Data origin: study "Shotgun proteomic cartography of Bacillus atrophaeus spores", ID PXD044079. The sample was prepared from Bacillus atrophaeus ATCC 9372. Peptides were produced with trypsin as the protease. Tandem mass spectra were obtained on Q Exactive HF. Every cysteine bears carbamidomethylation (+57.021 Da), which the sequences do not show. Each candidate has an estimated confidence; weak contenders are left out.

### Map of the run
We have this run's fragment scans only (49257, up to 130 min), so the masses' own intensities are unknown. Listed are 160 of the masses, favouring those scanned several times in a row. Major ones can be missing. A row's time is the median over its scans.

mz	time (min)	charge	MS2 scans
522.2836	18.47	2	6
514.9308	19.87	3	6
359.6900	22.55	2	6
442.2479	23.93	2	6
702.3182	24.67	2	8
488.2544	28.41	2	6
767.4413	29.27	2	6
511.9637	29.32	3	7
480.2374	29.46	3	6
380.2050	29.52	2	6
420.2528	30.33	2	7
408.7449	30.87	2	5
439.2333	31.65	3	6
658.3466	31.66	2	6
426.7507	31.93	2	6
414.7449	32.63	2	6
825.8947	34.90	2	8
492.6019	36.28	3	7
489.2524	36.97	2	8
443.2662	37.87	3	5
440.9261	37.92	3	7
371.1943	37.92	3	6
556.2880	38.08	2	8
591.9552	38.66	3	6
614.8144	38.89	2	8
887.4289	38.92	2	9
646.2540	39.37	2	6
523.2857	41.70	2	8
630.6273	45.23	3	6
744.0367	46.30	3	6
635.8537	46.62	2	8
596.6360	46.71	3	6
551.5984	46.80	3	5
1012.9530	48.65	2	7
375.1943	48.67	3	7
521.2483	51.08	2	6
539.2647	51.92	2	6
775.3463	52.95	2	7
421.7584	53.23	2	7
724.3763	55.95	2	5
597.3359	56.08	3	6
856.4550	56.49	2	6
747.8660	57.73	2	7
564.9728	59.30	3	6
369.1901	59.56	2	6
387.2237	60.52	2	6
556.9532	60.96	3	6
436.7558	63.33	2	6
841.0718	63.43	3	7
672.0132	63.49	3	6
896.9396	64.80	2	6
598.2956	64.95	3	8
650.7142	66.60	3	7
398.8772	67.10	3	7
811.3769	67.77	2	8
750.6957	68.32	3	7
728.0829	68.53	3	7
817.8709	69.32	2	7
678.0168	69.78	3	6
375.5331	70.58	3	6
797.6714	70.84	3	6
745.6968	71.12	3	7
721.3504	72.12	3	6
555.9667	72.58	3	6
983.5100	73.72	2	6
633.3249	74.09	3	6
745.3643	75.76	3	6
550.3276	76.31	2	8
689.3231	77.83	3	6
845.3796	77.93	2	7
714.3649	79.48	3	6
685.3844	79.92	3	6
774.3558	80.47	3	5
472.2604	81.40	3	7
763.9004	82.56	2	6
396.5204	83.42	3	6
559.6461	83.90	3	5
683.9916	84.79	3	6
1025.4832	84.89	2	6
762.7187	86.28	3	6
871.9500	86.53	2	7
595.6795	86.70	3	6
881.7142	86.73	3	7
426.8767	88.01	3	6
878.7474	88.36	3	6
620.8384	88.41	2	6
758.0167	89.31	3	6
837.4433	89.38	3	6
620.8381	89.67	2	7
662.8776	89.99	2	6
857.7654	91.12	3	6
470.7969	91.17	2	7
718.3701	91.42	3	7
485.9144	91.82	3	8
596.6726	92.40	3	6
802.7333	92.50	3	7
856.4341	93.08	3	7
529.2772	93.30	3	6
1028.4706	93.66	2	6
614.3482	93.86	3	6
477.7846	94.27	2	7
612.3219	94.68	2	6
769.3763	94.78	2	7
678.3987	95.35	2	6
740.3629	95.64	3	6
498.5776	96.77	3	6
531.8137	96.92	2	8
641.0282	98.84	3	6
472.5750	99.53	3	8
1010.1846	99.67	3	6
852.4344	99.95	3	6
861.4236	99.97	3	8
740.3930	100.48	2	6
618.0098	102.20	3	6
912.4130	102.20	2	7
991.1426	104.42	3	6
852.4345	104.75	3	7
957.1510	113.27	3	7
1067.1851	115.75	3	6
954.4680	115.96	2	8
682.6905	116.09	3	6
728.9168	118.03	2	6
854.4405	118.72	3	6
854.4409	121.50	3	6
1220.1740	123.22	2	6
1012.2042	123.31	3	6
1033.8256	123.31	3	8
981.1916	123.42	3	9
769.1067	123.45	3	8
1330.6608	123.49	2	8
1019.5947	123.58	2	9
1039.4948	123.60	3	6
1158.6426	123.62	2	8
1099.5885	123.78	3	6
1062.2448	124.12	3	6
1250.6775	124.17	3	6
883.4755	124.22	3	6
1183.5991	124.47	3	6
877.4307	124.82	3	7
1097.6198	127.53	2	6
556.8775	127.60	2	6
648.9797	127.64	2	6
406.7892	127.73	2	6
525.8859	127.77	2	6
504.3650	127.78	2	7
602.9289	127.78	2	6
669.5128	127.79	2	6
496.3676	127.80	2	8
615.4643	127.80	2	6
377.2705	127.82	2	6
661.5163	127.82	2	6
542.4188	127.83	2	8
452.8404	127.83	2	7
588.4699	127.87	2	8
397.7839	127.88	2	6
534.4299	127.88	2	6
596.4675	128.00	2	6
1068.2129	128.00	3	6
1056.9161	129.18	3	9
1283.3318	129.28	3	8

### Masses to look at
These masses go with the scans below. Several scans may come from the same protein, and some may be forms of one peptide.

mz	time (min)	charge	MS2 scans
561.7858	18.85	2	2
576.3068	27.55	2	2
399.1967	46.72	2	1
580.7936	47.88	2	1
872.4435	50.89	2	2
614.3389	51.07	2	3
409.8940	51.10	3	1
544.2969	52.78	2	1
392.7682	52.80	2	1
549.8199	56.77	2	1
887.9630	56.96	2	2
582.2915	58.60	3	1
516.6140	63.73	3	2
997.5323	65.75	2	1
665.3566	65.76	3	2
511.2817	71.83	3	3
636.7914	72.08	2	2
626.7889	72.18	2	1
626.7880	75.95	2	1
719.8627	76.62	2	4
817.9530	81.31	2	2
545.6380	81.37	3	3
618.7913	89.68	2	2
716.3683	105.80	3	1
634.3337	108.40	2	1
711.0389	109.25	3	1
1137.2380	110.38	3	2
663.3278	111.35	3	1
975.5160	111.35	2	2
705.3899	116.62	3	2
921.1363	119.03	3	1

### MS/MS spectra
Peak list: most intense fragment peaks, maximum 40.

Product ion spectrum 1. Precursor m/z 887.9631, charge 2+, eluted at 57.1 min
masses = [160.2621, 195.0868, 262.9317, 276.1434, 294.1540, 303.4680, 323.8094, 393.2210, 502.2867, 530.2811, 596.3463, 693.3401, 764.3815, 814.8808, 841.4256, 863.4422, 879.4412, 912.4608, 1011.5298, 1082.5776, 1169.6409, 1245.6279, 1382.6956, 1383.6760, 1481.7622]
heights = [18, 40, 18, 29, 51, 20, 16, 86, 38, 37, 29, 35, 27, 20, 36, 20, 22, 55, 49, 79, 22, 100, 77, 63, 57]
Likeliest peptide: HGVVHYAVANMPGAVPR, very high, 99%
From: Alanine dehydrogenase (BATR1942_13785, A0ABM5M0W5)
Fragment assignments:
| m/z | ion |
|---|---|
| 1245.6279 | y12 |
| 393.2210 | b4 |
| 1082.5776 | y11 |
| 1382.6956 | y13 |
| 1481.7622 | y14 |
| 912.4608 | y9 |
| 294.1540 | b3 |
| 1011.5298 | y10 |
| 195.0868 | b2 |
| 502.2867 | a5 |
| 530.2811 | b5 |
| 841.4256 | y8 |
| 693.3401 | b6 |
| 276.1434 | b3-H2O |
| 596.3463 | y6 |
| 764.3815 | b7 |
| 879.4412 | p-NH3++ |
| 863.4422 | b8 |

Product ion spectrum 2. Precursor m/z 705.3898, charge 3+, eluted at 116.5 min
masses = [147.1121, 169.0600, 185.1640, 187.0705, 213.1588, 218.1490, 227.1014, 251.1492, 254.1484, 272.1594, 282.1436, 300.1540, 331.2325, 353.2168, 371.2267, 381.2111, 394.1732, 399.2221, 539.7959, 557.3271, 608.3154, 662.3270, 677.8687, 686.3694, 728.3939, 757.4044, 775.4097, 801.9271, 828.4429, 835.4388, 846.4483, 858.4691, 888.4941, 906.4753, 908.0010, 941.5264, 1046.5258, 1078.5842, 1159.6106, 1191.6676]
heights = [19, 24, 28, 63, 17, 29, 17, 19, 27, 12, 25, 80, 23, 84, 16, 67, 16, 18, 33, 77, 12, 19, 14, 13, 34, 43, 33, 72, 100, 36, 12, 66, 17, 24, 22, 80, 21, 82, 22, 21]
Likeliest peptide: EGLVLFTYLHLAAEPELAK, very high, 99%
From: Alanine dehydrogenase (BATR1942_13785, A0ABM5M0W5)
Fragment assignments:
| m/z | ion |
|---|---|
| 828.4429 | y8 |
| 1078.5842 | y10 |
| 941.5264 | y9 |
| 300.1540 | b3 |
| 557.3271 | y5 |
| 801.9271 | y14++ |
| 381.2111 | b4-H2O |
| 858.4691 | y15++ |
| 187.0705 | b2 |
| 757.4044 | y7 |
| 728.3939 | y13++ |
| 539.7959 | y10++ |
| 218.1490 | y2 |
| 185.1640 | int LV-CO |
| 282.1436 | b3-H2O |
| 169.0600 | b2-H2O |
| 331.2325 | y3 |
| 908.0010 | y16++ |
| 1191.6676 | y11 |
| 147.1121 | y1 |
| 251.1492 | int LH |
| 399.2221 | b4 |
| 213.1588 | int LV |
| 227.1014 | int EP |
| 371.2267 | a4 |
| 677.8687 | y12++ |
| 686.3694 | y6 |
| 272.1594 | a3 |

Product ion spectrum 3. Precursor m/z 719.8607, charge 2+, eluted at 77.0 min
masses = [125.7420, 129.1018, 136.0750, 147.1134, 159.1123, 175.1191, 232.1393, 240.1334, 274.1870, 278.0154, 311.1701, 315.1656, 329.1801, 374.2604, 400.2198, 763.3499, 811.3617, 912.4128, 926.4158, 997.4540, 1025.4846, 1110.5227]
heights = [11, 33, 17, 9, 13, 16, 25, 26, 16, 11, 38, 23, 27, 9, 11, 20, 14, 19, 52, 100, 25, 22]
Likeliest peptide: GVTAIAYETVSDGR, high, 90%
From: Alanine dehydrogenase (BATR1942_13785, A0ABM5M0W5)
Fragment assignments:
| m/z | ion |
|---|---|
| 997.4540 | y9 |
| 926.4158 | y8 |
| 311.1701 | b4-H2O |
| 129.1018 | a2 |
| 329.1801 | b4 |
| 240.1334 | b3-H2O |
| 232.1393 | y2 |
| 763.3499 | y7 |
| 136.0750 | Y immonium |
| 175.1191 | y1 |

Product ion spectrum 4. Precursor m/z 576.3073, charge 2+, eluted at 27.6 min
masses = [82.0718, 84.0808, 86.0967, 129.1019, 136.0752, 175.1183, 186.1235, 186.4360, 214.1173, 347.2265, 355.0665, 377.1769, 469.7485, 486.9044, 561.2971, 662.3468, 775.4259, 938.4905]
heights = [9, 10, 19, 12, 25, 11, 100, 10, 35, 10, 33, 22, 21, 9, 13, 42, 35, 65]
Likeliest peptide: NVYLTEKER, very high, 99%
From: Pantothenate synthetase (panC, A0ABM5LXR5)
Fragment assignments:
| m/z | ion |
|---|---|
| 186.1235 | a2 |
| 938.4905 | y7 |
| 662.3468 | y5 |
| 775.4259 | y6 |
| 214.1173 | b2 |
| 136.0752 | Y immonium |
| 377.1769 | b3 |
| 469.7485 | y7++ |
| 86.0967 | L/I immonium |
| 561.2971 | y4 |
| 175.1183 | y1 |
| 84.0808 | K-NH3 immonium |

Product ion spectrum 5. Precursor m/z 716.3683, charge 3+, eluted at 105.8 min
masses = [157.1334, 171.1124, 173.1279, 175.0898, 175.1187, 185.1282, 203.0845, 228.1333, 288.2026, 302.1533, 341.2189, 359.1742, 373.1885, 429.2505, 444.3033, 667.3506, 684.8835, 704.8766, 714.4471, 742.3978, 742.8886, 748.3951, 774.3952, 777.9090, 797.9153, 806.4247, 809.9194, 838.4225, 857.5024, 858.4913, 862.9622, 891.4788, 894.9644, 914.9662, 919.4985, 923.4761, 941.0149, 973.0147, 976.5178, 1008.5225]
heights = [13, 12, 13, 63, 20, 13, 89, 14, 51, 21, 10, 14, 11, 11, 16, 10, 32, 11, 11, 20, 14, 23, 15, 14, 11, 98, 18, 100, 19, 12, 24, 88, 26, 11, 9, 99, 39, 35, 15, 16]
Likeliest peptide: MAVGLGADVTM[+15.9949]IDLNADRLR, very high, 99%
From: Alanine dehydrogenase (BATR1942_13785, A0ABM5M0W5)
Fragment assignments:
| m/z | ion |
|---|---|
| 838.4225 | y15++ |
| 923.4761 | y17++ |
| 806.4247 | y15-CH4SO++ |
| 203.0845 | b2 |
| 891.4788 | y17-CH4SO++ |
| 175.0898 | a2 |
| 288.2026 | y2 |
| 941.0149 | y18-CH4SO++ |
| 973.0147 | y18++ |
| 894.9644 | y16++ |
| 862.9622 | y16-CH4SO++ |
| 302.1533 | b3 |
| 175.1187 | y1 |
| 742.3978 | y13-CH4SO++ |
| 809.9194 | y14++ |
| 1008.5225 | y19++ |
| 444.3033 | y3 |
| 774.3952 | y13++ |
| 228.1333 | int LN |
| 777.9090 | y14-CH4SO++ |
| 359.1742 | b4 |
| 171.1124 | int AV |
| 429.2505 | y7++ |
| 914.9662 | y17-NH3++ |
| 667.3506 | y11++ |
| 341.2189 | int AVGL |

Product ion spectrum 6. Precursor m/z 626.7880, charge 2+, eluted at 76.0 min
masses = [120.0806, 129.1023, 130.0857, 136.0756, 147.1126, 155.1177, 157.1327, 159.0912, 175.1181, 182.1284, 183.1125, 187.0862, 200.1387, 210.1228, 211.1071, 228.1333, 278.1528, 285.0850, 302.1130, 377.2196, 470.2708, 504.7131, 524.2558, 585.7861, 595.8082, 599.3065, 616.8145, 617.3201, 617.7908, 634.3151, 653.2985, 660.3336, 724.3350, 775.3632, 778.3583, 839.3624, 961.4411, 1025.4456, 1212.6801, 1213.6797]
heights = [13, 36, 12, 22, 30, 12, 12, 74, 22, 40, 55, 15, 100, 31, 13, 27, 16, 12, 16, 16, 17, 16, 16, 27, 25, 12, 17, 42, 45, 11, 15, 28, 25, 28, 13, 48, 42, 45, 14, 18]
Likeliest peptide: QVWDAEM[+15.9949]VMK, very high, 99%
From: Alanine dehydrogenase (BATR1942_13785, A0ABM5M0W5)
Fragment assignments:
| m/z | ion |
|---|---|
| 200.1387 | a2 |
| 159.0912 | W immonium |
| 839.3624 | y7 |
| 1025.4456 | y8 |
| 961.4411 | y8-CH4SO |
| 129.1023 | y1-H2O |
| 210.1228 | b2-H2O |
| 147.1126 | y1 |
| 775.3632 | y7-CH4SO |
| 660.3336 | y6-CH4SO |
| 228.1333 | b2 |
| 724.3350 | y6 |
| 377.2196 | y3 |
| 278.1528 | y2 |
| 302.1130 | int WD |
| 524.2558 | y4 |
| 504.7131 | y8-NH3++ |
| 653.2985 | y5 |
| 211.1071 | b2-NH3 |
| 130.0857 | y1-NH3 |

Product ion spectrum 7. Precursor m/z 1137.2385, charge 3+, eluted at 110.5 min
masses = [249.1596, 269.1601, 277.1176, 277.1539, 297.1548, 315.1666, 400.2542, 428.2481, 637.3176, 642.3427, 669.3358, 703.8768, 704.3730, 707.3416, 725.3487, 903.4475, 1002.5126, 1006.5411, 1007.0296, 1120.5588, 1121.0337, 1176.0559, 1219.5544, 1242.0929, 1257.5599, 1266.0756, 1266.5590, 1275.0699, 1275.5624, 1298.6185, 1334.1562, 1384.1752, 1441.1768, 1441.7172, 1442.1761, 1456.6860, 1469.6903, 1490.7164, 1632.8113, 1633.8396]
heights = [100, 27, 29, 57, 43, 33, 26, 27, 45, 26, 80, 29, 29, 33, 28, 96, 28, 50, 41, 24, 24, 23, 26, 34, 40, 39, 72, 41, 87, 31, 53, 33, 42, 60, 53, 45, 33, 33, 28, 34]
Likeliest peptide: AGSVIVDVAIDQGGIVETVDHITTHDQPTYEK at M+2, high, 90%
From: Alanine dehydrogenase (BATR1942_13785, A0ABM5M0W5)
Fragment assignments:
| m/z | ion |
|---|---|
| 1334.1562 | y24++ |
| 637.3176 | y5 |
| 297.1548 | b4-H2O |
| 1441.1768 | y26++ |
| 1242.0929 | y22++ |
| 315.1666 | b4 |
| 1469.6903 | y12 |
| 1490.7164 | y27++ |
| 1298.6185 | y23++ |
| 428.2481 | b5 |
| 400.2542 | a5 |
| 1219.5544 | y10 |
| 642.3427 | b7 |
| 1120.5588 | y20++ |
| 1176.0559 | y21-NH3++ |

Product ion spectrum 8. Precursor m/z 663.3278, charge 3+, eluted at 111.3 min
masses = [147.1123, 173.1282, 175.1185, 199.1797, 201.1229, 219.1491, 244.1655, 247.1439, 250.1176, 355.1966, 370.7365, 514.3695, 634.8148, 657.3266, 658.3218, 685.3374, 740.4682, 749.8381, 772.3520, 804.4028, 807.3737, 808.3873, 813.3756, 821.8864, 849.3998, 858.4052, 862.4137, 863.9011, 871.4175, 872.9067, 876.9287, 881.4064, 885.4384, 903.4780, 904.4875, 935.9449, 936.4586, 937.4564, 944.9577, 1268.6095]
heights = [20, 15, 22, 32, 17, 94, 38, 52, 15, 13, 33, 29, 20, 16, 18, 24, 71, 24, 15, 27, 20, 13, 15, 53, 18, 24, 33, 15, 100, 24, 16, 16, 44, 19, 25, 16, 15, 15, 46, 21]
Likeliest peptide: VFVTEVQAESVQFLEPK and a calcium ion in place of two protons (+37.947 Da), position not fixed by the fragments, low, 40%
From: Single-stranded DNA-binding protein (BATR1942_18525, A0ABM5M319), if the peptide is right
Fragment assignments:
| m/z | ion |
|---|---|
| 871.4175 | y15++ |
| 219.1491 | a2 |
| 821.8864 | y14++ |
| 247.1439 | b2 |
| 944.9577 | y16++ |
| 244.1655 | y2 |
| 862.4137 | y15-H2O++ |
| 147.1123 | y1 |
| 201.1229 | int VT |
| 657.3266 | p-H2O+++ |
| 935.9449 | y16-H2O++ |
| 173.1282 | int VT-CO |
| 813.3756 | y14-NH3++ |
| 355.1966 | y3-H2O |

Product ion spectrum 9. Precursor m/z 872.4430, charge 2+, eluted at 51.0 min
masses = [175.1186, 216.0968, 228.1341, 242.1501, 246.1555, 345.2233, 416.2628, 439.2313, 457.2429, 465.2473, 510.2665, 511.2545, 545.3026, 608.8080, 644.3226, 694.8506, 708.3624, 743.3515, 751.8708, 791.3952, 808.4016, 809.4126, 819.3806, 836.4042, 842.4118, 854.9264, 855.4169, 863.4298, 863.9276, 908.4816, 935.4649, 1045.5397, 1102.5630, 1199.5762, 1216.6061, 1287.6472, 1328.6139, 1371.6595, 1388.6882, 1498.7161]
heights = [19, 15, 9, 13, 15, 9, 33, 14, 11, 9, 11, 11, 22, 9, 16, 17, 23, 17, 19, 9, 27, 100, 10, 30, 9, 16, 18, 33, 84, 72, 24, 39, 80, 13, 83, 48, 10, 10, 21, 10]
Likeliest peptide: AGLNTANGHVTYEAVAR, very high, 99%
From: Alanine dehydrogenase (BATR1942_13785, A0ABM5M0W5)
Fragment assignments:
| m/z | ion |
|---|---|
| 809.4126 | y7 |
| 863.9276 | p-NH3++ |
| 1216.6061 | y11 |
| 1102.5630 | y10 |
| 908.4816 | y8 |
| 1287.6472 | y12 |
| 1045.5397 | y9 |
| 863.4298 | p-H2O++ |
| 416.2628 | y4 |
| 836.4042 | b9 |
| 808.4016 | y15++ |
| 935.4649 | b10 |
| 708.3624 | y6 |
| 545.3026 | y5 |
| 1388.6882 | y13 |
| 175.1186 | y1 |
| 751.8708 | y14++ |
| 694.8506 | y13++ |
| 743.3515 | y14-NH3++ |
| 644.3226 | y12++ |
| 246.1555 | y2 |
| 216.0968 | int NT |
| 439.2313 | b5-H2O |
| 1199.5762 | b12 |
| 242.1501 | b3 |
| 511.2545 | b6-NH3 |
| 510.2665 | b6-H2O |
| 457.2429 | b5 |
| 819.3806 | b9-NH3 |
| 1328.6139 | b13 |
| 1498.7161 | b15 |
| 1371.6595 | y13-NH3 |
| 791.3952 | y7-H2O |
| 228.1341 | int LN |
| 345.2233 | y3 |
| 608.8080 | y11++ |

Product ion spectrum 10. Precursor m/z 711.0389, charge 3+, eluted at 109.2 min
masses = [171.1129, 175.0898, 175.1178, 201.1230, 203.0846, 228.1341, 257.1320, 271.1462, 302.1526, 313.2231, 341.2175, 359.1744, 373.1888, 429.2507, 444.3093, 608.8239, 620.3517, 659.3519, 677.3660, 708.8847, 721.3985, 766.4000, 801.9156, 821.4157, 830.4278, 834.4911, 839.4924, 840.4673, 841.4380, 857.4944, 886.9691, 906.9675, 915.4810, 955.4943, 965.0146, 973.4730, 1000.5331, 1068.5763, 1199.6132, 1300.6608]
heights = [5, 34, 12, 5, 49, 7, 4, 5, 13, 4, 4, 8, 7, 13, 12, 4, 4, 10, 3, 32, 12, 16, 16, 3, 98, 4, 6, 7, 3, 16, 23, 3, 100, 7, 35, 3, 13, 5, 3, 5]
Compared with scan 5, this peptide measures about 15.99 Da lighter. Shared peaks include scan 5's b2, b3, b4, y1 and y7++. Shifted by that mass, divided by the ion's charge: scan 5's y11++ to 659.3519, y13++ to 766.4000, y14++ to 801.9156, y15++ to 830.4278, y16++ to 886.9691.
Likeliest peptide: MAVGLGADVTMIDLNADRLR, very high, 99%
From: Alanine dehydrogenase (BATR1942_13785, A0ABM5M0W5)
Fragment assignments:
| m/z | ion |
|---|---|
| 915.4810 | y17++ |
| 830.4278 | y15++ |
| 203.0846 | b2 |
| 965.0146 | y18++ |
| 175.0898 | a2 |
| 708.8847 | y12++ |
| 886.9691 | y16++ |
| 801.9156 | y14++ |
| 857.4944 | y7 |
| 766.4000 | y13++ |
| 1000.5331 | y19++ |
| 302.1526 | b3 |
| 429.2507 | y7++ |
| 175.1178 | y1 |
| 659.3519 | y11++ |
| 359.1744 | b4 |
| 228.1341 | int LN |
| 955.4943 | y8-NH3 |
| 840.4673 | y7-NH3 |
| 1300.6608 | y11-NH3 |
| 171.1129 | int AV |
| 1068.5763 | y9-NH3 |
| 201.1230 | int VT |
| 341.2175 | int AVGL |
| 608.8239 | y10++ |
| 906.9675 | y17-NH3++ |
| 821.4157 | y15-H2O++ |
| 1199.6132 | y10-NH3 |

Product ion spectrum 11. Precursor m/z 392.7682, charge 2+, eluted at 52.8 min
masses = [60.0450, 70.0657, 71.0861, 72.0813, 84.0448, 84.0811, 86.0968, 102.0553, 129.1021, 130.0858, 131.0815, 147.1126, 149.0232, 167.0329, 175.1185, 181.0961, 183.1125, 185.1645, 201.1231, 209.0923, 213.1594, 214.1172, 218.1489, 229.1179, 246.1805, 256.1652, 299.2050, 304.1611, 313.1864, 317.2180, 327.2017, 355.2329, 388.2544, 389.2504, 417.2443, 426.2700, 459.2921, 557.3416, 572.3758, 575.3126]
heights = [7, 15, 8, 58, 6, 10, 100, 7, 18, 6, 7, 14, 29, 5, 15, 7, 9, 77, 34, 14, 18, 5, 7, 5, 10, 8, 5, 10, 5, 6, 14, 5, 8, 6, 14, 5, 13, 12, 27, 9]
Likeliest peptide: VILAAAVK, very high, 99%
From: Pantothenate synthetase (panC, A0ABM5LXR5)
Fragment assignments:
| m/z | ion |
|---|---|
| 86.0968 | L/I immonium |
| 185.1645 | a2 |
| 72.0813 | V immonium |
| 572.3758 | y6 |
| 213.1594 | b2 |
| 129.1021 | y1-H2O |
| 327.2017 | int LAAA |
| 147.1126 | y1 |
| 459.2921 | y5 |
| 84.0811 | K-NH3 immonium |
| 246.1805 | y2 |
| 256.1652 | int LAA |
| 388.2544 | y4 |
| 130.0858 | y1-NH3 |
| 317.2180 | y3 |
| 299.2050 | y3-H2O |
| 313.1864 | int AAAV |
| 214.1172 | int AAA |

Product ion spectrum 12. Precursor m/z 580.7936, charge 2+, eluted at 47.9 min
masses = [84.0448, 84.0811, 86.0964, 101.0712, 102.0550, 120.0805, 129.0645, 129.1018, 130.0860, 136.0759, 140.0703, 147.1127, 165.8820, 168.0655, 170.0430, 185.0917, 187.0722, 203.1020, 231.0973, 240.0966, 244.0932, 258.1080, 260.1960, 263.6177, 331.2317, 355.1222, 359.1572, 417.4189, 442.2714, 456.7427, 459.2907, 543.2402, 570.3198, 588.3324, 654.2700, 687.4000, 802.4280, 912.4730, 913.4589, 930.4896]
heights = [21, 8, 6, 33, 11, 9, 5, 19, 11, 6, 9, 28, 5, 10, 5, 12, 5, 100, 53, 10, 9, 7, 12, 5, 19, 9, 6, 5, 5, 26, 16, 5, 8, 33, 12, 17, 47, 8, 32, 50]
Likeliest peptide: TEQDVEQALK, very high, 99%
From: Glycerol uptake operon antiterminator regulatory protein (BATR1942_02235, A0ABM5LUI1)
Fragment assignments:
| m/z | ion |
|---|---|
| 203.1020 | a2 |
| 231.0973 | b2 |
| 930.4896 | y8 |
| 802.4280 | y7 |
| 588.3324 | y5 |
| 101.0712 | Q immonium |
| 913.4589 | y8-NH3 |
| 147.1127 | y1 |
| 456.7427 | y8-H2O++ |
| 84.0448 | E-H2O immonium |
| 331.2317 | y3 |
| 129.1018 | y1-H2O |
| 687.4000 | y6 |
| 459.2907 | y4 |
| 260.1960 | y2 |
| 130.0860 | y1-NH3 |
| 102.0550 | E immonium |
| 240.0966 | int EQ-H2O |
| 244.0932 | int QD |
| 912.4730 | y8-H2O |
| 84.0811 | K-NH3 immonium |
| 570.3198 | y5-H2O |
| 258.1080 | int EQ |
| 86.0964 | L/I immonium |
| 359.1572 | b3 |
| 442.2714 | y4-NH3 |

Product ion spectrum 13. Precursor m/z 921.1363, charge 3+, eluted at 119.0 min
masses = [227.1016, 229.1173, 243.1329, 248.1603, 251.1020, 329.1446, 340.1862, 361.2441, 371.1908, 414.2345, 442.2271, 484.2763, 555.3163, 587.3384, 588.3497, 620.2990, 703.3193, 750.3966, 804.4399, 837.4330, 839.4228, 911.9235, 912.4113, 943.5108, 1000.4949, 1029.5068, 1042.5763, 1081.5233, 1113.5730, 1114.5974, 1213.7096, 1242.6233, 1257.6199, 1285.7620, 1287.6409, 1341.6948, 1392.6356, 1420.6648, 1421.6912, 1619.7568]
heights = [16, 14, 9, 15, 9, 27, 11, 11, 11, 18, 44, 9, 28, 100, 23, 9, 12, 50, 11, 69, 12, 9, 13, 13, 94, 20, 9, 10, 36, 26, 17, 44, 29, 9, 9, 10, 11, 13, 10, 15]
Likeliest peptide: AAADIIGTTSGAIDYVELYSYPELTK, very high, 99%
From: Pantothenate synthetase (panC, A0ABM5LXR5)
Fragment assignments:
| m/z | ion |
|---|---|
| 587.3384 | y5 |
| 1000.4949 | y8 |
| 837.4330 | y7 |
| 750.3966 | y6 |
| 442.2271 | b5 |
| 1242.6233 | y10 |
| 1113.5730 | y9 |
| 1257.6199 | b14 |
| 555.3163 | b6 |
| 329.1446 | b4 |
| 1029.5068 | b12 |
| 414.2345 | a5 |
| 227.1016 | int PE |
| 1619.7568 | y13 |
| 248.1603 | y2 |
| 229.1173 | int DI |
| 361.2441 | y3 |
| 371.1908 | int AADI |
| 340.1862 | int PEL |
| 1341.6948 | y11 |
| 243.1329 | int EL |
| 251.1020 | int YS |

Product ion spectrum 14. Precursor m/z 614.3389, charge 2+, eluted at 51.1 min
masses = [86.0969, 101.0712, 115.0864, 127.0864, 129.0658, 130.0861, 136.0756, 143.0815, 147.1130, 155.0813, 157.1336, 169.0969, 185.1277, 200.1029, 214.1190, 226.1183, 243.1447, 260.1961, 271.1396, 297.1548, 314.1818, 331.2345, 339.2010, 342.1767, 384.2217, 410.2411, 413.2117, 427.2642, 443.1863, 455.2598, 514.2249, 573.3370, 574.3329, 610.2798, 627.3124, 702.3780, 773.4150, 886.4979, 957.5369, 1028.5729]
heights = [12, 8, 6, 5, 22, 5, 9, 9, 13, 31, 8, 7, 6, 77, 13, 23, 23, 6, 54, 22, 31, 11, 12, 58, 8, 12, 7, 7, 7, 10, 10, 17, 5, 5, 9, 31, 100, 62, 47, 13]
Likeliest peptide: GAAAAIAENQALK, very high, 99%
From: Alanine dehydrogenase (BATR1942_13785, A0ABM5M0W5)
Fragment assignments:
| m/z | ion |
|---|---|
| 773.4150 | y7 |
| 200.1029 | b3 |
| 886.4979 | y8 |
| 342.1767 | b5 |
| 271.1396 | b4 |
| 957.5369 | y9 |
| 702.3780 | y6 |
| 314.1818 | a5 |
| 243.1447 | a4 |
| 129.0658 | b2 |
| 573.3370 | y5 |
| 147.1130 | y1 |
| 214.1190 | int AAA |
| 1028.5729 | y10 |
| 86.0969 | L/I immonium |
| 331.2345 | y3 |
| 455.2598 | b6 |
| 143.0815 | int AA |
| 157.1336 | int AI-CO |
| 101.0712 | a2 |
| 443.1863 | int AENQ |
| 427.2642 | a6 |
| 260.1961 | y2 |
| 185.1277 | int AI |
| 115.0864 | int AA-CO |
| 130.0861 | y1-NH3 |

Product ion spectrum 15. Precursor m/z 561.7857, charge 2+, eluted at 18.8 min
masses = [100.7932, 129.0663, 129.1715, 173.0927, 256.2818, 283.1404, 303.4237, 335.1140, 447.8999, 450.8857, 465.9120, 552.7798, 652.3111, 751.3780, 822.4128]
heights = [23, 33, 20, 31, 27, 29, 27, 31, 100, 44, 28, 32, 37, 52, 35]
Likeliest peptide: AGATAVTTSDTK, high, 90%
From: Glycerol uptake operon antiterminator regulatory protein (BATR1942_02235, A0ABM5LUI1)
Fragment assignments:
| m/z | ion |
|---|---|
| 751.3780 | y7 |
| 652.3111 | y6 |
| 822.4128 | y8 |
| 129.0663 | b2 |
| 552.7798 | p-H2O++ |
| 283.1404 | b4-H2O |

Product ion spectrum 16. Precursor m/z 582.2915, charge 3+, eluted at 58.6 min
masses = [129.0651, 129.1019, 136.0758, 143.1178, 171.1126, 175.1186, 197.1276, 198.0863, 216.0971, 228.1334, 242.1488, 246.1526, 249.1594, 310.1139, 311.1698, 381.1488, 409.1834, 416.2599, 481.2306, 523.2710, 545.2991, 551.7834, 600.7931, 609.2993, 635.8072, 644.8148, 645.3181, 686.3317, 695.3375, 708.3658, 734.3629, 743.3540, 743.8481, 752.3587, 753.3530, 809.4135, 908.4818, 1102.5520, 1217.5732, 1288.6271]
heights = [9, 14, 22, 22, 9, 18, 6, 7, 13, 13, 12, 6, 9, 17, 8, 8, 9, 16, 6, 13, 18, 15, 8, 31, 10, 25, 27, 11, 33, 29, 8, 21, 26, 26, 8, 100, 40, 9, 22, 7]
Compared with scan 9, the neutral mass is about 0.98 Da heavier. Recurring here: that scan's y1, y2, y4, y5, y6, y7, y8 and y10. Moved by the same mass, divided by the ion's charge: that scan's y11 to 1217.5732, y11++ to 609.2993, y12 to 1288.6271, y12++ to 644.8148, y13++ to 695.3375.
Likeliest peptide: AGLNTAN[+0.9840]GHVTYEAVAR, very high, 99%
From: Alanine dehydrogenase (BATR1942_13785, A0ABM5M0W5)
Fragment assignments:
| m/z | ion |
|---|---|
| 809.4135 | y7 |
| 908.4818 | y8 |
| 695.3375 | y13++ |
| 609.2993 | y11++ |
| 708.3658 | y6 |
| 645.3181 | y12++ M+1 |
| 752.3587 | y14++ |
| 743.8481 | y14-NH3++ |
| 644.8148 | y12++ |
| 143.1178 | int GL-CO |
| 136.0758 | Y immonium |
| 1217.5732 | y11 |
| 743.3540 | y14-H2O++ |
| 175.1186 | y1 |
| 545.2991 | y5 |
| 310.1139 | int N[+0.9840]GH |
| 416.2599 | y4 |
| 551.7834 | y10++ |
| 228.1334 | int LN |
| 523.2710 | y9++ |
| 216.0971 | int NT |
| 242.1488 | b3 |
| 686.3317 | y13-H2O++ |
| 635.8072 | y12-H2O++ |
| 409.1834 | int N[+0.9840]GHV |
| 129.0651 | b2 |
| 1102.5520 | y10 |
| 171.1126 | int GL |
| 381.1488 | int AN[+0.9840]GH |
| 1288.6271 | y12 |
| 198.0863 | int NT-H2O |
| 246.1526 | y2 |

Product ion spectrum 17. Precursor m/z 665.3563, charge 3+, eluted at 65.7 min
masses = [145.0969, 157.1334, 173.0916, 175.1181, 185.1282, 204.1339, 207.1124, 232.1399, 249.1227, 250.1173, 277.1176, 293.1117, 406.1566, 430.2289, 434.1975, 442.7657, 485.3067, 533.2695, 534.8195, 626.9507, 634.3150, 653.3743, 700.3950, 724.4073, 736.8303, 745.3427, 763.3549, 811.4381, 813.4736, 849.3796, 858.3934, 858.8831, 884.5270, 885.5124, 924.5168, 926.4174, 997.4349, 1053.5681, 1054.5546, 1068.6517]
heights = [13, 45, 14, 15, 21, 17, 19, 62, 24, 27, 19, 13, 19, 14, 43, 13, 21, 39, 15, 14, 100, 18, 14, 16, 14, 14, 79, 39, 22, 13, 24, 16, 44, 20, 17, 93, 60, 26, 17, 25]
Relative to scan 3, this peptide measures about 555.34 Da heavier. Shared peaks include that scan's y1, y2, y7 and y8. Shifted by that mass: scan 3's b4 to 884.5270 (b9 here).
Likeliest peptide: ALKDKGVTAIAYETVSDGR, very high, 99%
From: Alanine dehydrogenase (BATR1942_13785, A0ABM5M0W5)
Fragment assignments:
| m/z | ion |
|---|---|
| 634.3150 | y6 |
| 926.4174 | y8 |
| 763.3549 | y7 |
| 232.1399 | y2 |
| 157.1334 | a2 |
| 884.5270 | b9 |
| 434.1975 | y4 |
| 533.2695 | y5 |
| 1068.6517 | b11 |
| 813.4736 | b8 |
| 485.3067 | int LKDK |
| 185.1282 | b2 |
| 175.1181 | y1 |
| 534.8195 | b11++ |
| 745.3427 | y7-H2O |
| 173.0916 | int TA |
| 293.1117 | int YE |
| 442.7657 | b9++ |
| 145.0969 | int TA-CO |

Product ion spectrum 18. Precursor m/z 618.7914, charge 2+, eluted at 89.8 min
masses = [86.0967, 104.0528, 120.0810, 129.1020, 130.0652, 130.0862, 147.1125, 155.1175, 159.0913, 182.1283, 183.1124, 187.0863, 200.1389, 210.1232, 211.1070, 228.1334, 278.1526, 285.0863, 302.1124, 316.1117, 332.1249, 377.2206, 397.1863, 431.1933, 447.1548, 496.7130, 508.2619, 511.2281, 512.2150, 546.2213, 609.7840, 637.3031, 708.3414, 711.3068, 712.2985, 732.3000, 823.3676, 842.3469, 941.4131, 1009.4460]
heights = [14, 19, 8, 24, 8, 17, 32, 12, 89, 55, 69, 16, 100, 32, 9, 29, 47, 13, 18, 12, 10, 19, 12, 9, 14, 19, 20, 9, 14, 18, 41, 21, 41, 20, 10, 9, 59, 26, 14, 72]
Against scan 6, this peptide measures about 15.99 Da lighter. Recurring here: that scan's b2, y1, y2 and y3. Shifted by that mass: that scan's y4 to 508.2619, y5 to 637.3031, y6 to 708.3414, y7 to 823.3676, y8 to 1009.4460.
Likeliest peptide: QVWDAEMVMK, very high, 99%
From: Alanine dehydrogenase (BATR1942_13785, A0ABM5M0W5)
Fragment assignments:
| m/z | ion |
|---|---|
| 200.1389 | a2 |
| 159.0913 | W immonium |
| 1009.4460 | y8 |
| 823.3676 | y7 |
| 278.1526 | y2 |
| 609.7840 | p-H2O++ |
| 708.3414 | y6 |
| 147.1125 | y1 |
| 210.1232 | b2-H2O |
| 228.1334 | b2 |
| 842.3469 | b7-H2O |
| 129.1020 | y1-H2O |
| 637.3031 | y5 |
| 711.3068 | b6-H2O |
| 508.2619 | y4 |
| 104.0528 | M immonium |
| 377.2206 | y3 |
| 496.7130 | y8-NH3++ |
| 302.1124 | int WD |
| 130.0862 | y1-NH3 |
| 512.2150 | b4-NH3 |
| 447.1548 | int DAEM |
| 941.4131 | b8-H2O |
| 316.1117 | int DAE |
| 397.1863 | b3-NH3 |
| 332.1249 | int AEM |
| 712.2985 | b6-NH3 |
| 511.2281 | b4-H2O |
| 211.1070 | b2-NH3 |
| 431.1933 | int AEMV |

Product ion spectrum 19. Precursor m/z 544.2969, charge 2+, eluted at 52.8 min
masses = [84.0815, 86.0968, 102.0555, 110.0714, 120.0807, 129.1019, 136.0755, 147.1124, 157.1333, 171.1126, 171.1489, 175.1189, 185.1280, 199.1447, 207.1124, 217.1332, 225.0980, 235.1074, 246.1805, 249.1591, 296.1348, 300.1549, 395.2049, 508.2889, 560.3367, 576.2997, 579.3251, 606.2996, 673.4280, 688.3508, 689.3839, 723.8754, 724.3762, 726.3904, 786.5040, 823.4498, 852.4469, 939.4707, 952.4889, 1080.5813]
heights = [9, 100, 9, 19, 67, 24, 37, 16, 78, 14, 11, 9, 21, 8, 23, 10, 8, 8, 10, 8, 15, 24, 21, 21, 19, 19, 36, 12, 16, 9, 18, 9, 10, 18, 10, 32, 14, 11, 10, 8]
Likeliest peptide: no peptide assigned
Some peaks fit a peptide that may have been co-isolated: AIASHAKEPFALGYR, 3+, precursor 544.30. Ions: y1 175.1189, b2 185.1280, y3 395.2049, y4 508.2889, y5 579.3251, y6 726.3904, y7 823.4498, y8 952.4889, y9 1080.5813

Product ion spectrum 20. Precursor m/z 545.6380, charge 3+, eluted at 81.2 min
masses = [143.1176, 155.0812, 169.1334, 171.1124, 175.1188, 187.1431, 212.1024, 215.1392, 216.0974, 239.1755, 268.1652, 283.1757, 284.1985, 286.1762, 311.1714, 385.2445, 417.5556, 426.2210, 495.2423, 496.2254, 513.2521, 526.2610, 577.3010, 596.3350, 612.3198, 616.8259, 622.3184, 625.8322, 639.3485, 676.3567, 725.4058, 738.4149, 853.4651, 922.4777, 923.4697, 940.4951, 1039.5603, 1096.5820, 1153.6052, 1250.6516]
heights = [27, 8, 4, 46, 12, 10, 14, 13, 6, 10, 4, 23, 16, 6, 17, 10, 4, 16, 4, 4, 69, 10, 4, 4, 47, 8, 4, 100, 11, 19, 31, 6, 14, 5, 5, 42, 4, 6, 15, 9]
Likeliest peptide: VALTPGGVSQLVSGGHR, very high, 99%
From: Alanine dehydrogenase (BATR1942_13785, A0ABM5M0W5)
Fragment assignments:
| m/z | ion |
|---|---|
| 625.8322 | y13++ |
| 513.2521 | y5 |
| 612.3198 | y6 |
| 171.1124 | b2 |
| 940.4951 | y9 |
| 725.4058 | y7 |
| 143.1176 | a2 |
| 676.3567 | y14++ |
| 311.1714 | int PGGV |
| 426.2210 | y4 |
| 284.1985 | b3 |
| 1153.6052 | y12 |
| 212.1024 | int PGG |
| 853.4651 | y8 |
| 215.1392 | int LT |
| 175.1188 | y1 |
| 187.1431 | int LT-CO |
| 526.2610 | int PGGVSQ |
| 385.2445 | b4 |
| 1250.6516 | y13 |
| 155.0812 | int PG |
| 616.8259 | y13-H2O++ |
| 216.0974 | int SQ |
| 1096.5820 | y11 |
| 286.1762 | int ALT |
| 923.4697 | y9-NH3 |
| 922.4777 | y9-H2O |
| 496.2254 | y5-NH3 |
| 1039.5603 | y10 |
| 596.3350 | b7 |
| 268.1652 | int ALT-H2O |
| 577.3010 | y12++ |
| 495.2423 | y5-H2O |

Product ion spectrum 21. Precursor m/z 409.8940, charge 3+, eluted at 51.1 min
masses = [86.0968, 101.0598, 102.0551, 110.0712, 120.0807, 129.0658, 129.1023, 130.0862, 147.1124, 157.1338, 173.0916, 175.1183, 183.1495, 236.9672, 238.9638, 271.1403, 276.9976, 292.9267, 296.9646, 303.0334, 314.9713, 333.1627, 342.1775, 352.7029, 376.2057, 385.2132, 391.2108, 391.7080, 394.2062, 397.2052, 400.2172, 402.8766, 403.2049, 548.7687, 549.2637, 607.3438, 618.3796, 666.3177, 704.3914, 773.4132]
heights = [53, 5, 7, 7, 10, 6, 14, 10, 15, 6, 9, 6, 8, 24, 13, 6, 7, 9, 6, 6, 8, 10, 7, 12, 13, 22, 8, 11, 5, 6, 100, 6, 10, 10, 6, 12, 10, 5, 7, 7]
The same neutral mass as scan 14, at another charge and at about the same time. Shared peaks include that scan's b2, b4, b5, y1 and y7.
Likeliest peptide: GAAAAIAENQALK, high, 90%
From: Alanine dehydrogenase (BATR1942_13785, A0ABM5M0W5)
Fragment assignments:
| m/z | ion |
|---|---|
| 86.0968 | L/I immonium |
| 147.1124 | y1 |
| 129.1023 | y1-H2O |
| 130.0862 | y1-NH3 |
| 102.0551 | E immonium |
| 342.1775 | b5 |
| 773.4132 | y7 |
| 129.0658 | b2 |
| 271.1403 | b4 |

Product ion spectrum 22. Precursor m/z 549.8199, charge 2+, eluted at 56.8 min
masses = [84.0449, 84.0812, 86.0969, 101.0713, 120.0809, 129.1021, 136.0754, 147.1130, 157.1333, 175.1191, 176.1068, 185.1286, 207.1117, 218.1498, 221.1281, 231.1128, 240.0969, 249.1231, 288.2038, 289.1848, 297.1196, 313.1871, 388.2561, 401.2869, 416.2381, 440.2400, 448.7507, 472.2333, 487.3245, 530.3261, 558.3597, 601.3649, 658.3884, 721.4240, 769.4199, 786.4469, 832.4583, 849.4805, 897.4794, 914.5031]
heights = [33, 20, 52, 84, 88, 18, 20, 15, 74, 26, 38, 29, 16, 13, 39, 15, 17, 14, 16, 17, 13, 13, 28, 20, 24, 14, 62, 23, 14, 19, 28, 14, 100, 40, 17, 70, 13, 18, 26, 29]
Likeliest peptide: ALQQGAELIR, high, 90%
From: Pantothenate synthetase (panC, A0ABM5LXR5)
Fragment assignments:
| m/z | ion |
|---|---|
| 658.3884 | y6 |
| 101.0713 | Q immonium |
| 157.1333 | a2 |
| 786.4469 | y7 |
| 448.7507 | y8-H2O++ |
| 86.0969 | L/I immonium |
| 84.0449 | E-H2O immonium |
| 914.5031 | y8 |
| 185.1286 | b2 |
| 897.4794 | y8-NH3 |
| 175.1191 | y1 |
| 401.2869 | y3 |
| 530.3261 | y4 |
| 769.4199 | y7-NH3 |
| 288.2038 | y2 |
| 601.3649 | y5 |
| 313.1871 | b3 |
Likely interfering peptide: FTQYAVVAAK, 2+, precursor 549.30. Ions: y1 147.1130, y2 218.1498, b2 249.1231, y3 289.1848, y4 388.2561, y5 487.3245, y6 558.3597, y7 721.4240, y8 849.4805

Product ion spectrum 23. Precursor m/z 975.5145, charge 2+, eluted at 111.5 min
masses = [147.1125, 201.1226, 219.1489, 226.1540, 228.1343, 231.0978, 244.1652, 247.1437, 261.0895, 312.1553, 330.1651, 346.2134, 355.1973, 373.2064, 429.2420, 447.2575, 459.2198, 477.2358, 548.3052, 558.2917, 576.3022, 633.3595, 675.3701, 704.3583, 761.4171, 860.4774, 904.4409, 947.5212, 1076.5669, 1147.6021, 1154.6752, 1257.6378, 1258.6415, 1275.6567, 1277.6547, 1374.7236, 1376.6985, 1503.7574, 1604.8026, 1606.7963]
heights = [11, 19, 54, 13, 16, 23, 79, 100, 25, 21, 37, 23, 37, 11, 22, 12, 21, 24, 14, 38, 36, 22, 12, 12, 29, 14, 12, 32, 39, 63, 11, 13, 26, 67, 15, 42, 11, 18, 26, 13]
Likeliest peptide: VFVTEVQAESVQFLEPK, very high, 99%
From: Single-stranded DNA-binding protein (BATR1942_18525, A0ABM5M319)
Fragment assignments:
| m/z | ion |
|---|---|
| 247.1437 | b2 |
| 244.1652 | y2 |
| 1275.6567 | y11 |
| 1147.6021 | y10 |
| 219.1489 | a2 |
| 1374.7236 | y12 |
| 1076.5669 | y9 |
| 558.2917 | b5-H2O |
| 330.1651 | int VTE |
| 355.1973 | y3-H2O |
| 576.3022 | b5 |
| 947.5212 | y8 |
| 761.4171 | y6 |
| 1258.6415 | y11-NH3 |
| 1604.8026 | y14 |
| 477.2358 | int FVTE |
| 231.0978 | int TE |
| 346.2134 | b3 |
| 633.3595 | y5 |
| 312.1553 | int VTE-H2O |
| 201.1226 | int VT |
| 1503.7574 | y13 |
| 228.1343 | int VQ |
| 860.4774 | y7 |
| 548.3052 | a5 |
| 226.1540 | y2-H2O |
| 1257.6378 | y11-H2O |
| 675.3701 | b6 |
| 447.2575 | b4 |
| 373.2064 | y3 |
| 147.1125 | y1 |

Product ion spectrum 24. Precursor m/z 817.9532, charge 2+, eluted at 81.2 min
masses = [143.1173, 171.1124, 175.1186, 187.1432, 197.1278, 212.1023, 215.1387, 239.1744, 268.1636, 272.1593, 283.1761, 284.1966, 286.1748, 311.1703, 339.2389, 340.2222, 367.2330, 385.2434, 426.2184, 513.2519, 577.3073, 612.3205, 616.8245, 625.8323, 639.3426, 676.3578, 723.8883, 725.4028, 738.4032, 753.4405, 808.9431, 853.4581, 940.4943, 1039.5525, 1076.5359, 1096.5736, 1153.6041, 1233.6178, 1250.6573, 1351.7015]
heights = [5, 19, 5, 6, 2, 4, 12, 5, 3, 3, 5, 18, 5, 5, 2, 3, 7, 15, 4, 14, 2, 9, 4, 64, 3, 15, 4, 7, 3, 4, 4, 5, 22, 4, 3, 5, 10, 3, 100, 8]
Same neutral mass as scan 20, in a different charge state and at about the same time. The peaks in common include scan 20's y9, y10, y11, y12, y12++, y13, y13++ and y14++.
Likeliest peptide: VALTPGGVSQLVSGGHR, very high, 99%
From: Alanine dehydrogenase (BATR1942_13785, A0ABM5M0W5)
Fragment assignments:
| m/z | ion |
|---|---|
| 1250.6573 | y13 |
| 625.8323 | y13++ |
| 940.4943 | y9 |
| 171.1124 | b2 |
| 284.1966 | b3 |
| 676.3578 | y14++ |
| 385.2434 | b4 |
| 513.2519 | y5 |
| 215.1387 | int LT |
| 1153.6041 | y12 |
| 612.3205 | y6 |
| 1351.7015 | y14 |
| 725.4028 | y7 |
| 367.2330 | b4-H2O |
| 187.1432 | int LT-CO |
| 175.1186 | y1 |
| 311.1703 | int PGGV |
| 143.1173 | a2 |
| 853.4581 | y8 |
| 286.1748 | int ALT |
| 1096.5736 | y11 |
| 1039.5525 | y10 |
| 426.2184 | y4 |
| 808.9431 | p-H2O++ |
| 616.8245 | y13-H2O++ |
| 723.8883 | y15-H2O++ |
| 212.1023 | int PGG |
| 268.1636 | int ALT-H2O |
| 577.3073 | y12++ |
| 197.1278 | int LT-H2O |

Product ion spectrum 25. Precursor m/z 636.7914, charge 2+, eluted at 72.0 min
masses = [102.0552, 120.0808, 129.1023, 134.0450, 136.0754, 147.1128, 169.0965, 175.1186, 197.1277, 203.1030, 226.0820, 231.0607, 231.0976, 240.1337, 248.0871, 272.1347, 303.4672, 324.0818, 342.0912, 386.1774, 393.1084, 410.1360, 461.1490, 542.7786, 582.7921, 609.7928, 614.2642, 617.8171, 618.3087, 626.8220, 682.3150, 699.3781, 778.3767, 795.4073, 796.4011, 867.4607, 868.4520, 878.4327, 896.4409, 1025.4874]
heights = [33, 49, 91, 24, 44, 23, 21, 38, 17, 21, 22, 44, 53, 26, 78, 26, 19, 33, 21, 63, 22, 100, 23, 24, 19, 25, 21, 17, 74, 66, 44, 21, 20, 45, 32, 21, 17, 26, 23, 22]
Likeliest peptide: KYENFLTEND, very high, 99%
From: Glycerol uptake operon antiterminator regulatory protein (BATR1942_02235, A0ABM5LUI1)
Fragment assignments:
| m/z | ion |
|---|---|
| 248.0871 | y2 |
| 120.0808 | F immonium |
| 795.4073 | b6 |
| 136.0754 | Y immonium |
| 231.0607 | y2-NH3 |
| 682.3150 | b5 |
| 102.0552 | E immonium |
| 878.4327 | b7-H2O |
| 134.0450 | y1 |
| 461.1490 | y4-NH3 |
| 896.4409 | b7 |
| 1025.4874 | b8 |
| 778.3767 | b6-NH3 |
| 868.4520 | a7 |

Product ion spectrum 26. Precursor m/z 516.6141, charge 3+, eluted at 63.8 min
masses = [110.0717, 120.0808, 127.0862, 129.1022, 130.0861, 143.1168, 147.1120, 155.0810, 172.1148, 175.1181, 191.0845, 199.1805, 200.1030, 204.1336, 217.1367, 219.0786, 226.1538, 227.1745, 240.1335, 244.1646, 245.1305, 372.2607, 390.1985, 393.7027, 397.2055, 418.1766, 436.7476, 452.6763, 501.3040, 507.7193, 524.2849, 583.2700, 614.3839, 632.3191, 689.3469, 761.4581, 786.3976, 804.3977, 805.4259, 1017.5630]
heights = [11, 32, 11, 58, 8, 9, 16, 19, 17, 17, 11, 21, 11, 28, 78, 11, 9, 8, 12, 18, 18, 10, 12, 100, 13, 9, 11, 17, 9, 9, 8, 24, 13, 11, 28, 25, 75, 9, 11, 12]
Likeliest peptide: M[+15.9949]AAQIGAQFLEKPK, very high, 99%
From: Alanine dehydrogenase (BATR1942_13785, A0ABM5M0W5)
Fragment assignments:
| m/z | ion |
|---|---|
| 129.1022 | y1-H2O |
| 120.0808 | F immonium |
| 761.4581 | y6 |
| 155.0810 | b2-CH4SO |
| 244.1646 | y2 |
| 147.1120 | y1 |
| 614.3839 | y5 |
| 1017.5630 | y9 |
| 191.0845 | a2 |
| 219.0786 | b2 |
| 436.7476 | y7-NH3++ |
| 372.2607 | y3 |
| 501.3040 | y4 |
| 226.1538 | y2-H2O |
| 418.1766 | b4 |
| 130.0861 | y1-NH3 |
Likely interfering peptide: MLPGLEADGK, 2+, precursor 515.77. Ions: y2 204.1336, b2 245.1305, y4 390.1985, y6 632.3191, y7 689.3469, y8 786.3976

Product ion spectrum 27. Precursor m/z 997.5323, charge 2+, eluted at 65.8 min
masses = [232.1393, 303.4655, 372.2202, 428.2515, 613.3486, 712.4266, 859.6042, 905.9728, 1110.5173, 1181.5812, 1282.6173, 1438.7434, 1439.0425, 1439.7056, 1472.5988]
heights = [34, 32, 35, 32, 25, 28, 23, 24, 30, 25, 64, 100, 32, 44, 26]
Likeliest peptide: ALKDKGVTAIAYETVSDGR, high, 90%
From: Alanine dehydrogenase (BATR1942_13785, A0ABM5M0W5)
Fragment assignments:
| m/z | ion |
|---|---|
| 1438.7434 | y14 |
| 1282.6173 | y12 |
| 372.2202 | int KDK |
| 232.1393 | y2 |
| 428.2515 | b4 |
| 712.4266 | b7 |
| 1181.5812 | y11 |

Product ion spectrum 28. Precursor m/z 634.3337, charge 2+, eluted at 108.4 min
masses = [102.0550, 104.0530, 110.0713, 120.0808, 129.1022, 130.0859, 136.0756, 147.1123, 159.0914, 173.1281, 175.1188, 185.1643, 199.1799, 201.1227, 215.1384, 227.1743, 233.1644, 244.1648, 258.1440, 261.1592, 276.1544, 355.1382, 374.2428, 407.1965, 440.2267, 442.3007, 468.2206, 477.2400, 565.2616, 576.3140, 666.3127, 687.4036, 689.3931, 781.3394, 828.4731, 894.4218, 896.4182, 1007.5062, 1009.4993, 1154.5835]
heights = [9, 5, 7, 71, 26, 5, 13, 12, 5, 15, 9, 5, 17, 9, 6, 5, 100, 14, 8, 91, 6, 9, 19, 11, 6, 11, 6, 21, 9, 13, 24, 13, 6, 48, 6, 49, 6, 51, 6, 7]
Likeliest peptide: LFLLDTSAMEK, very high, 99%
From: Glycerol uptake operon antiterminator regulatory protein (BATR1942_02235, A0ABM5LUI1)
Fragment assignments:
| m/z | ion |
|---|---|
| 233.1644 | a2 |
| 261.1592 | b2 |
| 120.0808 | F immonium |
| 1007.5062 | y9 |
| 894.4218 | y8 |
| 781.3394 | y7 |
| 129.1022 | y1-H2O |
| 666.3127 | y6 |
| 374.2428 | b3 |
| 199.1799 | int LL-CO |
| 147.1123 | y1 |
| 407.1965 | y3 |
| 102.0550 | E immonium |
| 565.2616 | y5 |
| 258.1440 | y2-H2O |
| 1154.5835 | y10 |
| 276.1544 | y2 |
| 104.0530 | M immonium |
| 227.1743 | int LL |
| 130.0859 | y1-NH3 |

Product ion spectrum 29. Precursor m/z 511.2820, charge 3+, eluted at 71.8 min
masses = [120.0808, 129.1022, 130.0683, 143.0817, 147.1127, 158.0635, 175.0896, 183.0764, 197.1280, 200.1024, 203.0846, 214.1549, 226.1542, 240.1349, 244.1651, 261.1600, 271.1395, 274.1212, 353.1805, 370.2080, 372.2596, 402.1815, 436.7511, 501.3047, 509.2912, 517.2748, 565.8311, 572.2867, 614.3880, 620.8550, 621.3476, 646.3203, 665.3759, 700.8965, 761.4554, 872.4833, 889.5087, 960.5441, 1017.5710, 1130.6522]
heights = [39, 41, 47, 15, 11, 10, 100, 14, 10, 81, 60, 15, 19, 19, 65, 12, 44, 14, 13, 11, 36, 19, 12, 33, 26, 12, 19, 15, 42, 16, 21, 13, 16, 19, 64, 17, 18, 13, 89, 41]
Compared with scan 26, the neutral mass is about 16.00 Da lighter. The peaks in common include scan 26's y1, y2, y3, y4, y5, y6 and y9. Moved by the same mass: that scan's b2 to 203.0846, b4 to 402.1815.
Likeliest peptide: MAAQIGAQFLEKPK, very high, 99%
From: Alanine dehydrogenase (BATR1942_13785, A0ABM5M0W5)
Fragment assignments:
| m/z | ion |
|---|---|
| 175.0896 | a2 |
| 1017.5710 | y9 |
| 200.1024 | int AQ |
| 244.1651 | y2 |
| 761.4554 | y6 |
| 203.0846 | b2 |
| 271.1395 | int AAQ |
| 614.3880 | y5 |
| 129.1022 | y1-H2O |
| 1130.6522 | y10 |
| 120.0808 | F immonium |
| 372.2596 | y3 |
| 501.3047 | y4 |
| 509.2912 | y9++ |
| 621.3476 | y11-NH3++ |
| 226.1542 | y2-H2O |
| 402.1815 | b4 |
| 565.8311 | y10++ |
| 700.8965 | y13++ |
| 889.5087 | y7 |
| 872.4833 | y7-NH3 |
| 665.3759 | y12++ |
| 620.8550 | y11-H2O++ |
| 572.2867 | b6 |
| 143.0817 | int AA |
| 274.1212 | b3 |
| 960.5441 | y8 |
| 436.7511 | y7-NH3++ |
| 261.1600 | int FL |
| 147.1127 | y1 |
| 370.2080 | int AQIG |

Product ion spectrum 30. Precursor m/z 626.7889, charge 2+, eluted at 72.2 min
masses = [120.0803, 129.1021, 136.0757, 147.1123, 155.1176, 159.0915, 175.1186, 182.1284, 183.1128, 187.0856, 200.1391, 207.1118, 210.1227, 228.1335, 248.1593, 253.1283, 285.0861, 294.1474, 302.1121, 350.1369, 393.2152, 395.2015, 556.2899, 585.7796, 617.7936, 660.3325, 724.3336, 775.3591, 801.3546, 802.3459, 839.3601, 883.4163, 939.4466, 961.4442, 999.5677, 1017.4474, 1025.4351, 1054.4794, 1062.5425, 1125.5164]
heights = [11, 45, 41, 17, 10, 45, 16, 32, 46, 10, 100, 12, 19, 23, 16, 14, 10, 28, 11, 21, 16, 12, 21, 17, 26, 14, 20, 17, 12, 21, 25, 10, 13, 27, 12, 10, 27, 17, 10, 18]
The same precursor as scan 6, but 4 min earlier. A modification may sit on another residue here, which would move the fragments between the two sites. Recurring here: scan 6's b2, y1, y6, y7 and y8.
Likeliest peptide: QVWDAEMVM[+15.9949]K, very high, 99%
From: Alanine dehydrogenase (BATR1942_13785, A0ABM5M0W5)
Fragment assignments:
| m/z | ion |
|---|---|
| 200.1391 | a2 |
| 129.1021 | y1-H2O |
| 159.0915 | W immonium |
| 294.1474 | y2 |
| 1025.4351 | y8 |
| 961.4442 | y8-CH4SO |
| 839.3601 | y7 |
| 228.1335 | b2 |
| 724.3336 | y6 |
| 210.1227 | b2-H2O |
| 147.1123 | y1 |
| 775.3591 | y7-CH4SO |
| 393.2152 | y3 |
| 660.3325 | y6-CH4SO |

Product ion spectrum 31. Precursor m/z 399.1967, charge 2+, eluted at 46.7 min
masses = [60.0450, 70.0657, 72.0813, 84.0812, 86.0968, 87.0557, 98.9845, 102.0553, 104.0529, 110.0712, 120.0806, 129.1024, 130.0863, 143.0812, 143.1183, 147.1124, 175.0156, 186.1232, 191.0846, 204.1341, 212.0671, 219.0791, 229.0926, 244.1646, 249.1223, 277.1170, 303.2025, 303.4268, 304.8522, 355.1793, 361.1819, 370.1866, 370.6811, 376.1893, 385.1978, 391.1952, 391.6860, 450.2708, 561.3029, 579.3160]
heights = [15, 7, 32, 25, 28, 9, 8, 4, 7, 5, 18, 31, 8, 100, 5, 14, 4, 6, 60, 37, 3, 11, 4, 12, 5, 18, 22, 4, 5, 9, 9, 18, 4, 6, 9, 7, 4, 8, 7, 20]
Likeliest peptide: SMEFVGK, very high, 99%
From: Glycerol uptake operon antiterminator regulatory protein (BATR1942_02235, A0ABM5LUI1)
Fragment assignments:
| m/z | ion |
|---|---|
| 191.0846 | a2 |
| 204.1341 | y2 |
| 72.0813 | V immonium |
| 129.1024 | y1-H2O |
| 84.0812 | K-NH3 immonium |
| 303.2025 | y3 |
| 579.3160 | y5 |
| 120.0806 | F immonium |
| 277.1170 | int EF |
| 60.0450 | a1 |
| 147.1124 | y1 |
| 219.0791 | b2 |
| 450.2708 | y4 |
| 130.0863 | y1-NH3 |
| 561.3029 | y5-H2O |
| 104.0529 | M immonium |
| 186.1232 | y2-H2O |
| 376.1893 | int EFV |
| 249.1223 | int EF-CO |
| 102.0553 | E immonium |

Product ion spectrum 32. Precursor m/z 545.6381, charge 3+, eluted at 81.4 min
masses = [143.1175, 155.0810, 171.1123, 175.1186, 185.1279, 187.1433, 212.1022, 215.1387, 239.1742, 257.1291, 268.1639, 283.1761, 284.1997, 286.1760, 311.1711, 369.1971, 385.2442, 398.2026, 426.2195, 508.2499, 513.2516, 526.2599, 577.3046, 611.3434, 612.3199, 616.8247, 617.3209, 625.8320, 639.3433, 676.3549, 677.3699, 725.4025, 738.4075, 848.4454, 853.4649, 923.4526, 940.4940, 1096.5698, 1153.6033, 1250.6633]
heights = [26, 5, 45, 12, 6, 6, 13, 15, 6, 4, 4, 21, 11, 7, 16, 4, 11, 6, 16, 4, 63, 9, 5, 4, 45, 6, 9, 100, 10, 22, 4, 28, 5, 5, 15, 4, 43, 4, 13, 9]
The same precursor as scan 20 and at about the same time. The peaks in common include scan 20's y7, y8, y9, y12, y12++, y13, y13++ and y14++.
Likeliest peptide: VALTPGGVSQLVSGGHR, very high, 99%
From: Alanine dehydrogenase (BATR1942_13785, A0ABM5M0W5)
Fragment assignments:
| m/z | ion |
|---|---|
| 625.8320 | y13++ |
| 513.2516 | y5 |
| 612.3199 | y6 |
| 171.1123 | b2 |
| 940.4940 | y9 |
| 725.4025 | y7 |
| 143.1175 | a2 |
| 676.3549 | y14++ |
| 311.1711 | int PGGV |
| 426.2195 | y4 |
| 215.1387 | int LT |
| 853.4649 | y8 |
| 1153.6033 | y12 |
| 212.1022 | int PGG |
| 175.1186 | y1 |
| 385.2442 | b4 |
| 284.1997 | b3 |
| 617.3209 | y13-NH3++ |
| 1250.6633 | y13 |
| 526.2599 | int PGGVSQ |
| 286.1760 | int ALT |
| 398.2026 | int PGGVS |
| 187.1433 | int LT-CO |
| 616.8247 | y13-H2O++ |
| 185.1279 | int AL |
| 155.0810 | int PG |
| 577.3046 | y12++ |
| 268.1639 | int ALT-H2O |
| 257.1291 | y5++ |
| 369.1971 | y3 |

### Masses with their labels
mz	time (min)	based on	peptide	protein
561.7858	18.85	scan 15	AGATAVTTSDTK	Glycerol uptake operon antiterminator regulatory protein (A0ABM5LUI1)
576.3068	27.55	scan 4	NVYLTEKER	panC
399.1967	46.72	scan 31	SMEFVGK	Glycerol uptake operon antiterminator regulatory protein (A0ABM5LUI1)
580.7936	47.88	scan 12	TEQDVEQALK	Glycerol uptake operon antiterminator regulatory protein (A0ABM5LUI1)
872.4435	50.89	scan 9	AGLNTANGHVTYEAVAR	Alanine dehydrogenase (A0ABM5M0W5)
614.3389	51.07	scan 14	GAAAAIAENQALK	Alanine dehydrogenase (A0ABM5M0W5)
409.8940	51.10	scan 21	GAAAAIAENQALK	Alanine dehydrogenase (A0ABM5M0W5)
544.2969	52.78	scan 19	no label	-
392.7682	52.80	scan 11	VILAAAVK	panC
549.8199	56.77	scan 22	ALQQGAELIR	panC
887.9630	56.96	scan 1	HGVVHYAVANMPGAVPR	Alanine dehydrogenase (A0ABM5M0W5)
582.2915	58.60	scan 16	AGLNTAN[+0.9840]GHVTYEAVAR	Alanine dehydrogenase (A0ABM5M0W5)
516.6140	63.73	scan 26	M[+15.9949]AAQIGAQFLEKPK	Alanine dehydrogenase (A0ABM5M0W5)
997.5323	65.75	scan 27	ALKDKGVTAIAYETVSDGR	Alanine dehydrogenase (A0ABM5M0W5)
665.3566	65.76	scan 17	ALKDKGVTAIAYETVSDGR	Alanine dehydrogenase (A0ABM5M0W5)
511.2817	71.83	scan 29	MAAQIGAQFLEKPK	Alanine dehydrogenase (A0ABM5M0W5)
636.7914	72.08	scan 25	KYENFLTEND	Glycerol uptake operon antiterminator regulatory protein (A0ABM5LUI1)
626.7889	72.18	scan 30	QVWDAEMVM[+15.9949]K	Alanine dehydrogenase (A0ABM5M0W5)
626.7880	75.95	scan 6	QVWDAEM[+15.9949]VMK	Alanine dehydrogenase (A0ABM5M0W5)
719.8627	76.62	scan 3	GVTAIAYETVSDGR	Alanine dehydrogenase (A0ABM5M0W5)
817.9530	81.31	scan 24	VALTPGGVSQLVSGGHR	Alanine dehydrogenase (A0ABM5M0W5)
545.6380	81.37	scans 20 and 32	VALTPGGVSQLVSGGHR	Alanine dehydrogenase (A0ABM5M0W5)
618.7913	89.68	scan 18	QVWDAEMVMK	Alanine dehydrogenase (A0ABM5M0W5)
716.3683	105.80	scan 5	MAVGLGADVTM[+15.9949]IDLNADRLR	Alanine dehydrogenase (A0ABM5M0W5)
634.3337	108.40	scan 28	LFLLDTSAMEK	Glycerol uptake operon antiterminator regulatory protein (A0ABM5LUI1)
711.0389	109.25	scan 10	MAVGLGADVTMIDLNADRLR	Alanine dehydrogenase (A0ABM5M0W5)
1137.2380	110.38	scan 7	AGSVIVDVAIDQGGIVETVDHITTHDQPTYEK at M+2	Alanine dehydrogenase (A0ABM5M0W5)
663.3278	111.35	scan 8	VFVTEVQAESVQFLEPK, carrying a calcium ion in place of two protons (+37.947 Da) at an undetermined site (only a guess)	Single-stranded DNA-binding protein (A0ABM5M319), if the peptide is right
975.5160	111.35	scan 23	VFVTEVQAESVQFLEPK	Single-stranded DNA-binding protein (A0ABM5M319)
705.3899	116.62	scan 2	EGLVLFTYLHLAAEPELAK	Alanine dehydrogenase (A0ABM5M0W5)
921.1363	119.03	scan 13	AAADIIGTTSGAIDYVELYSYPELTK	panC

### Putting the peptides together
- Scans 1, 2, 3, 5, 6, 7, 9, 10, 14, 16, 17, 18, 20, 21, 24, 26, 27, 29, 30 and 32: 11 peptides of Alanine dehydrogenase (BATR1942_13785, A0ABM5M0W5). These scans cover residues 16-32, 63-72, 86-123, 138-151, 184-203, 258-306 and 327-356 of its 378 residues.
- Scans 4, 11, 13 and 22: 4 peptides of Pantothenate synthetase (panC, A0ABM5LXR5). These scans cover residues 188-196, 205-214, 226-251 and 259-266 of its 286 residues.
- Scans 12, 15, 25, 28 and 31: 5 peptides of Glycerol uptake operon antiterminator regulatory protein (BATR1942_02235, A0ABM5LUI1). These scans cover residues 104-121, 157-178 and 182-191 of its 191 residues.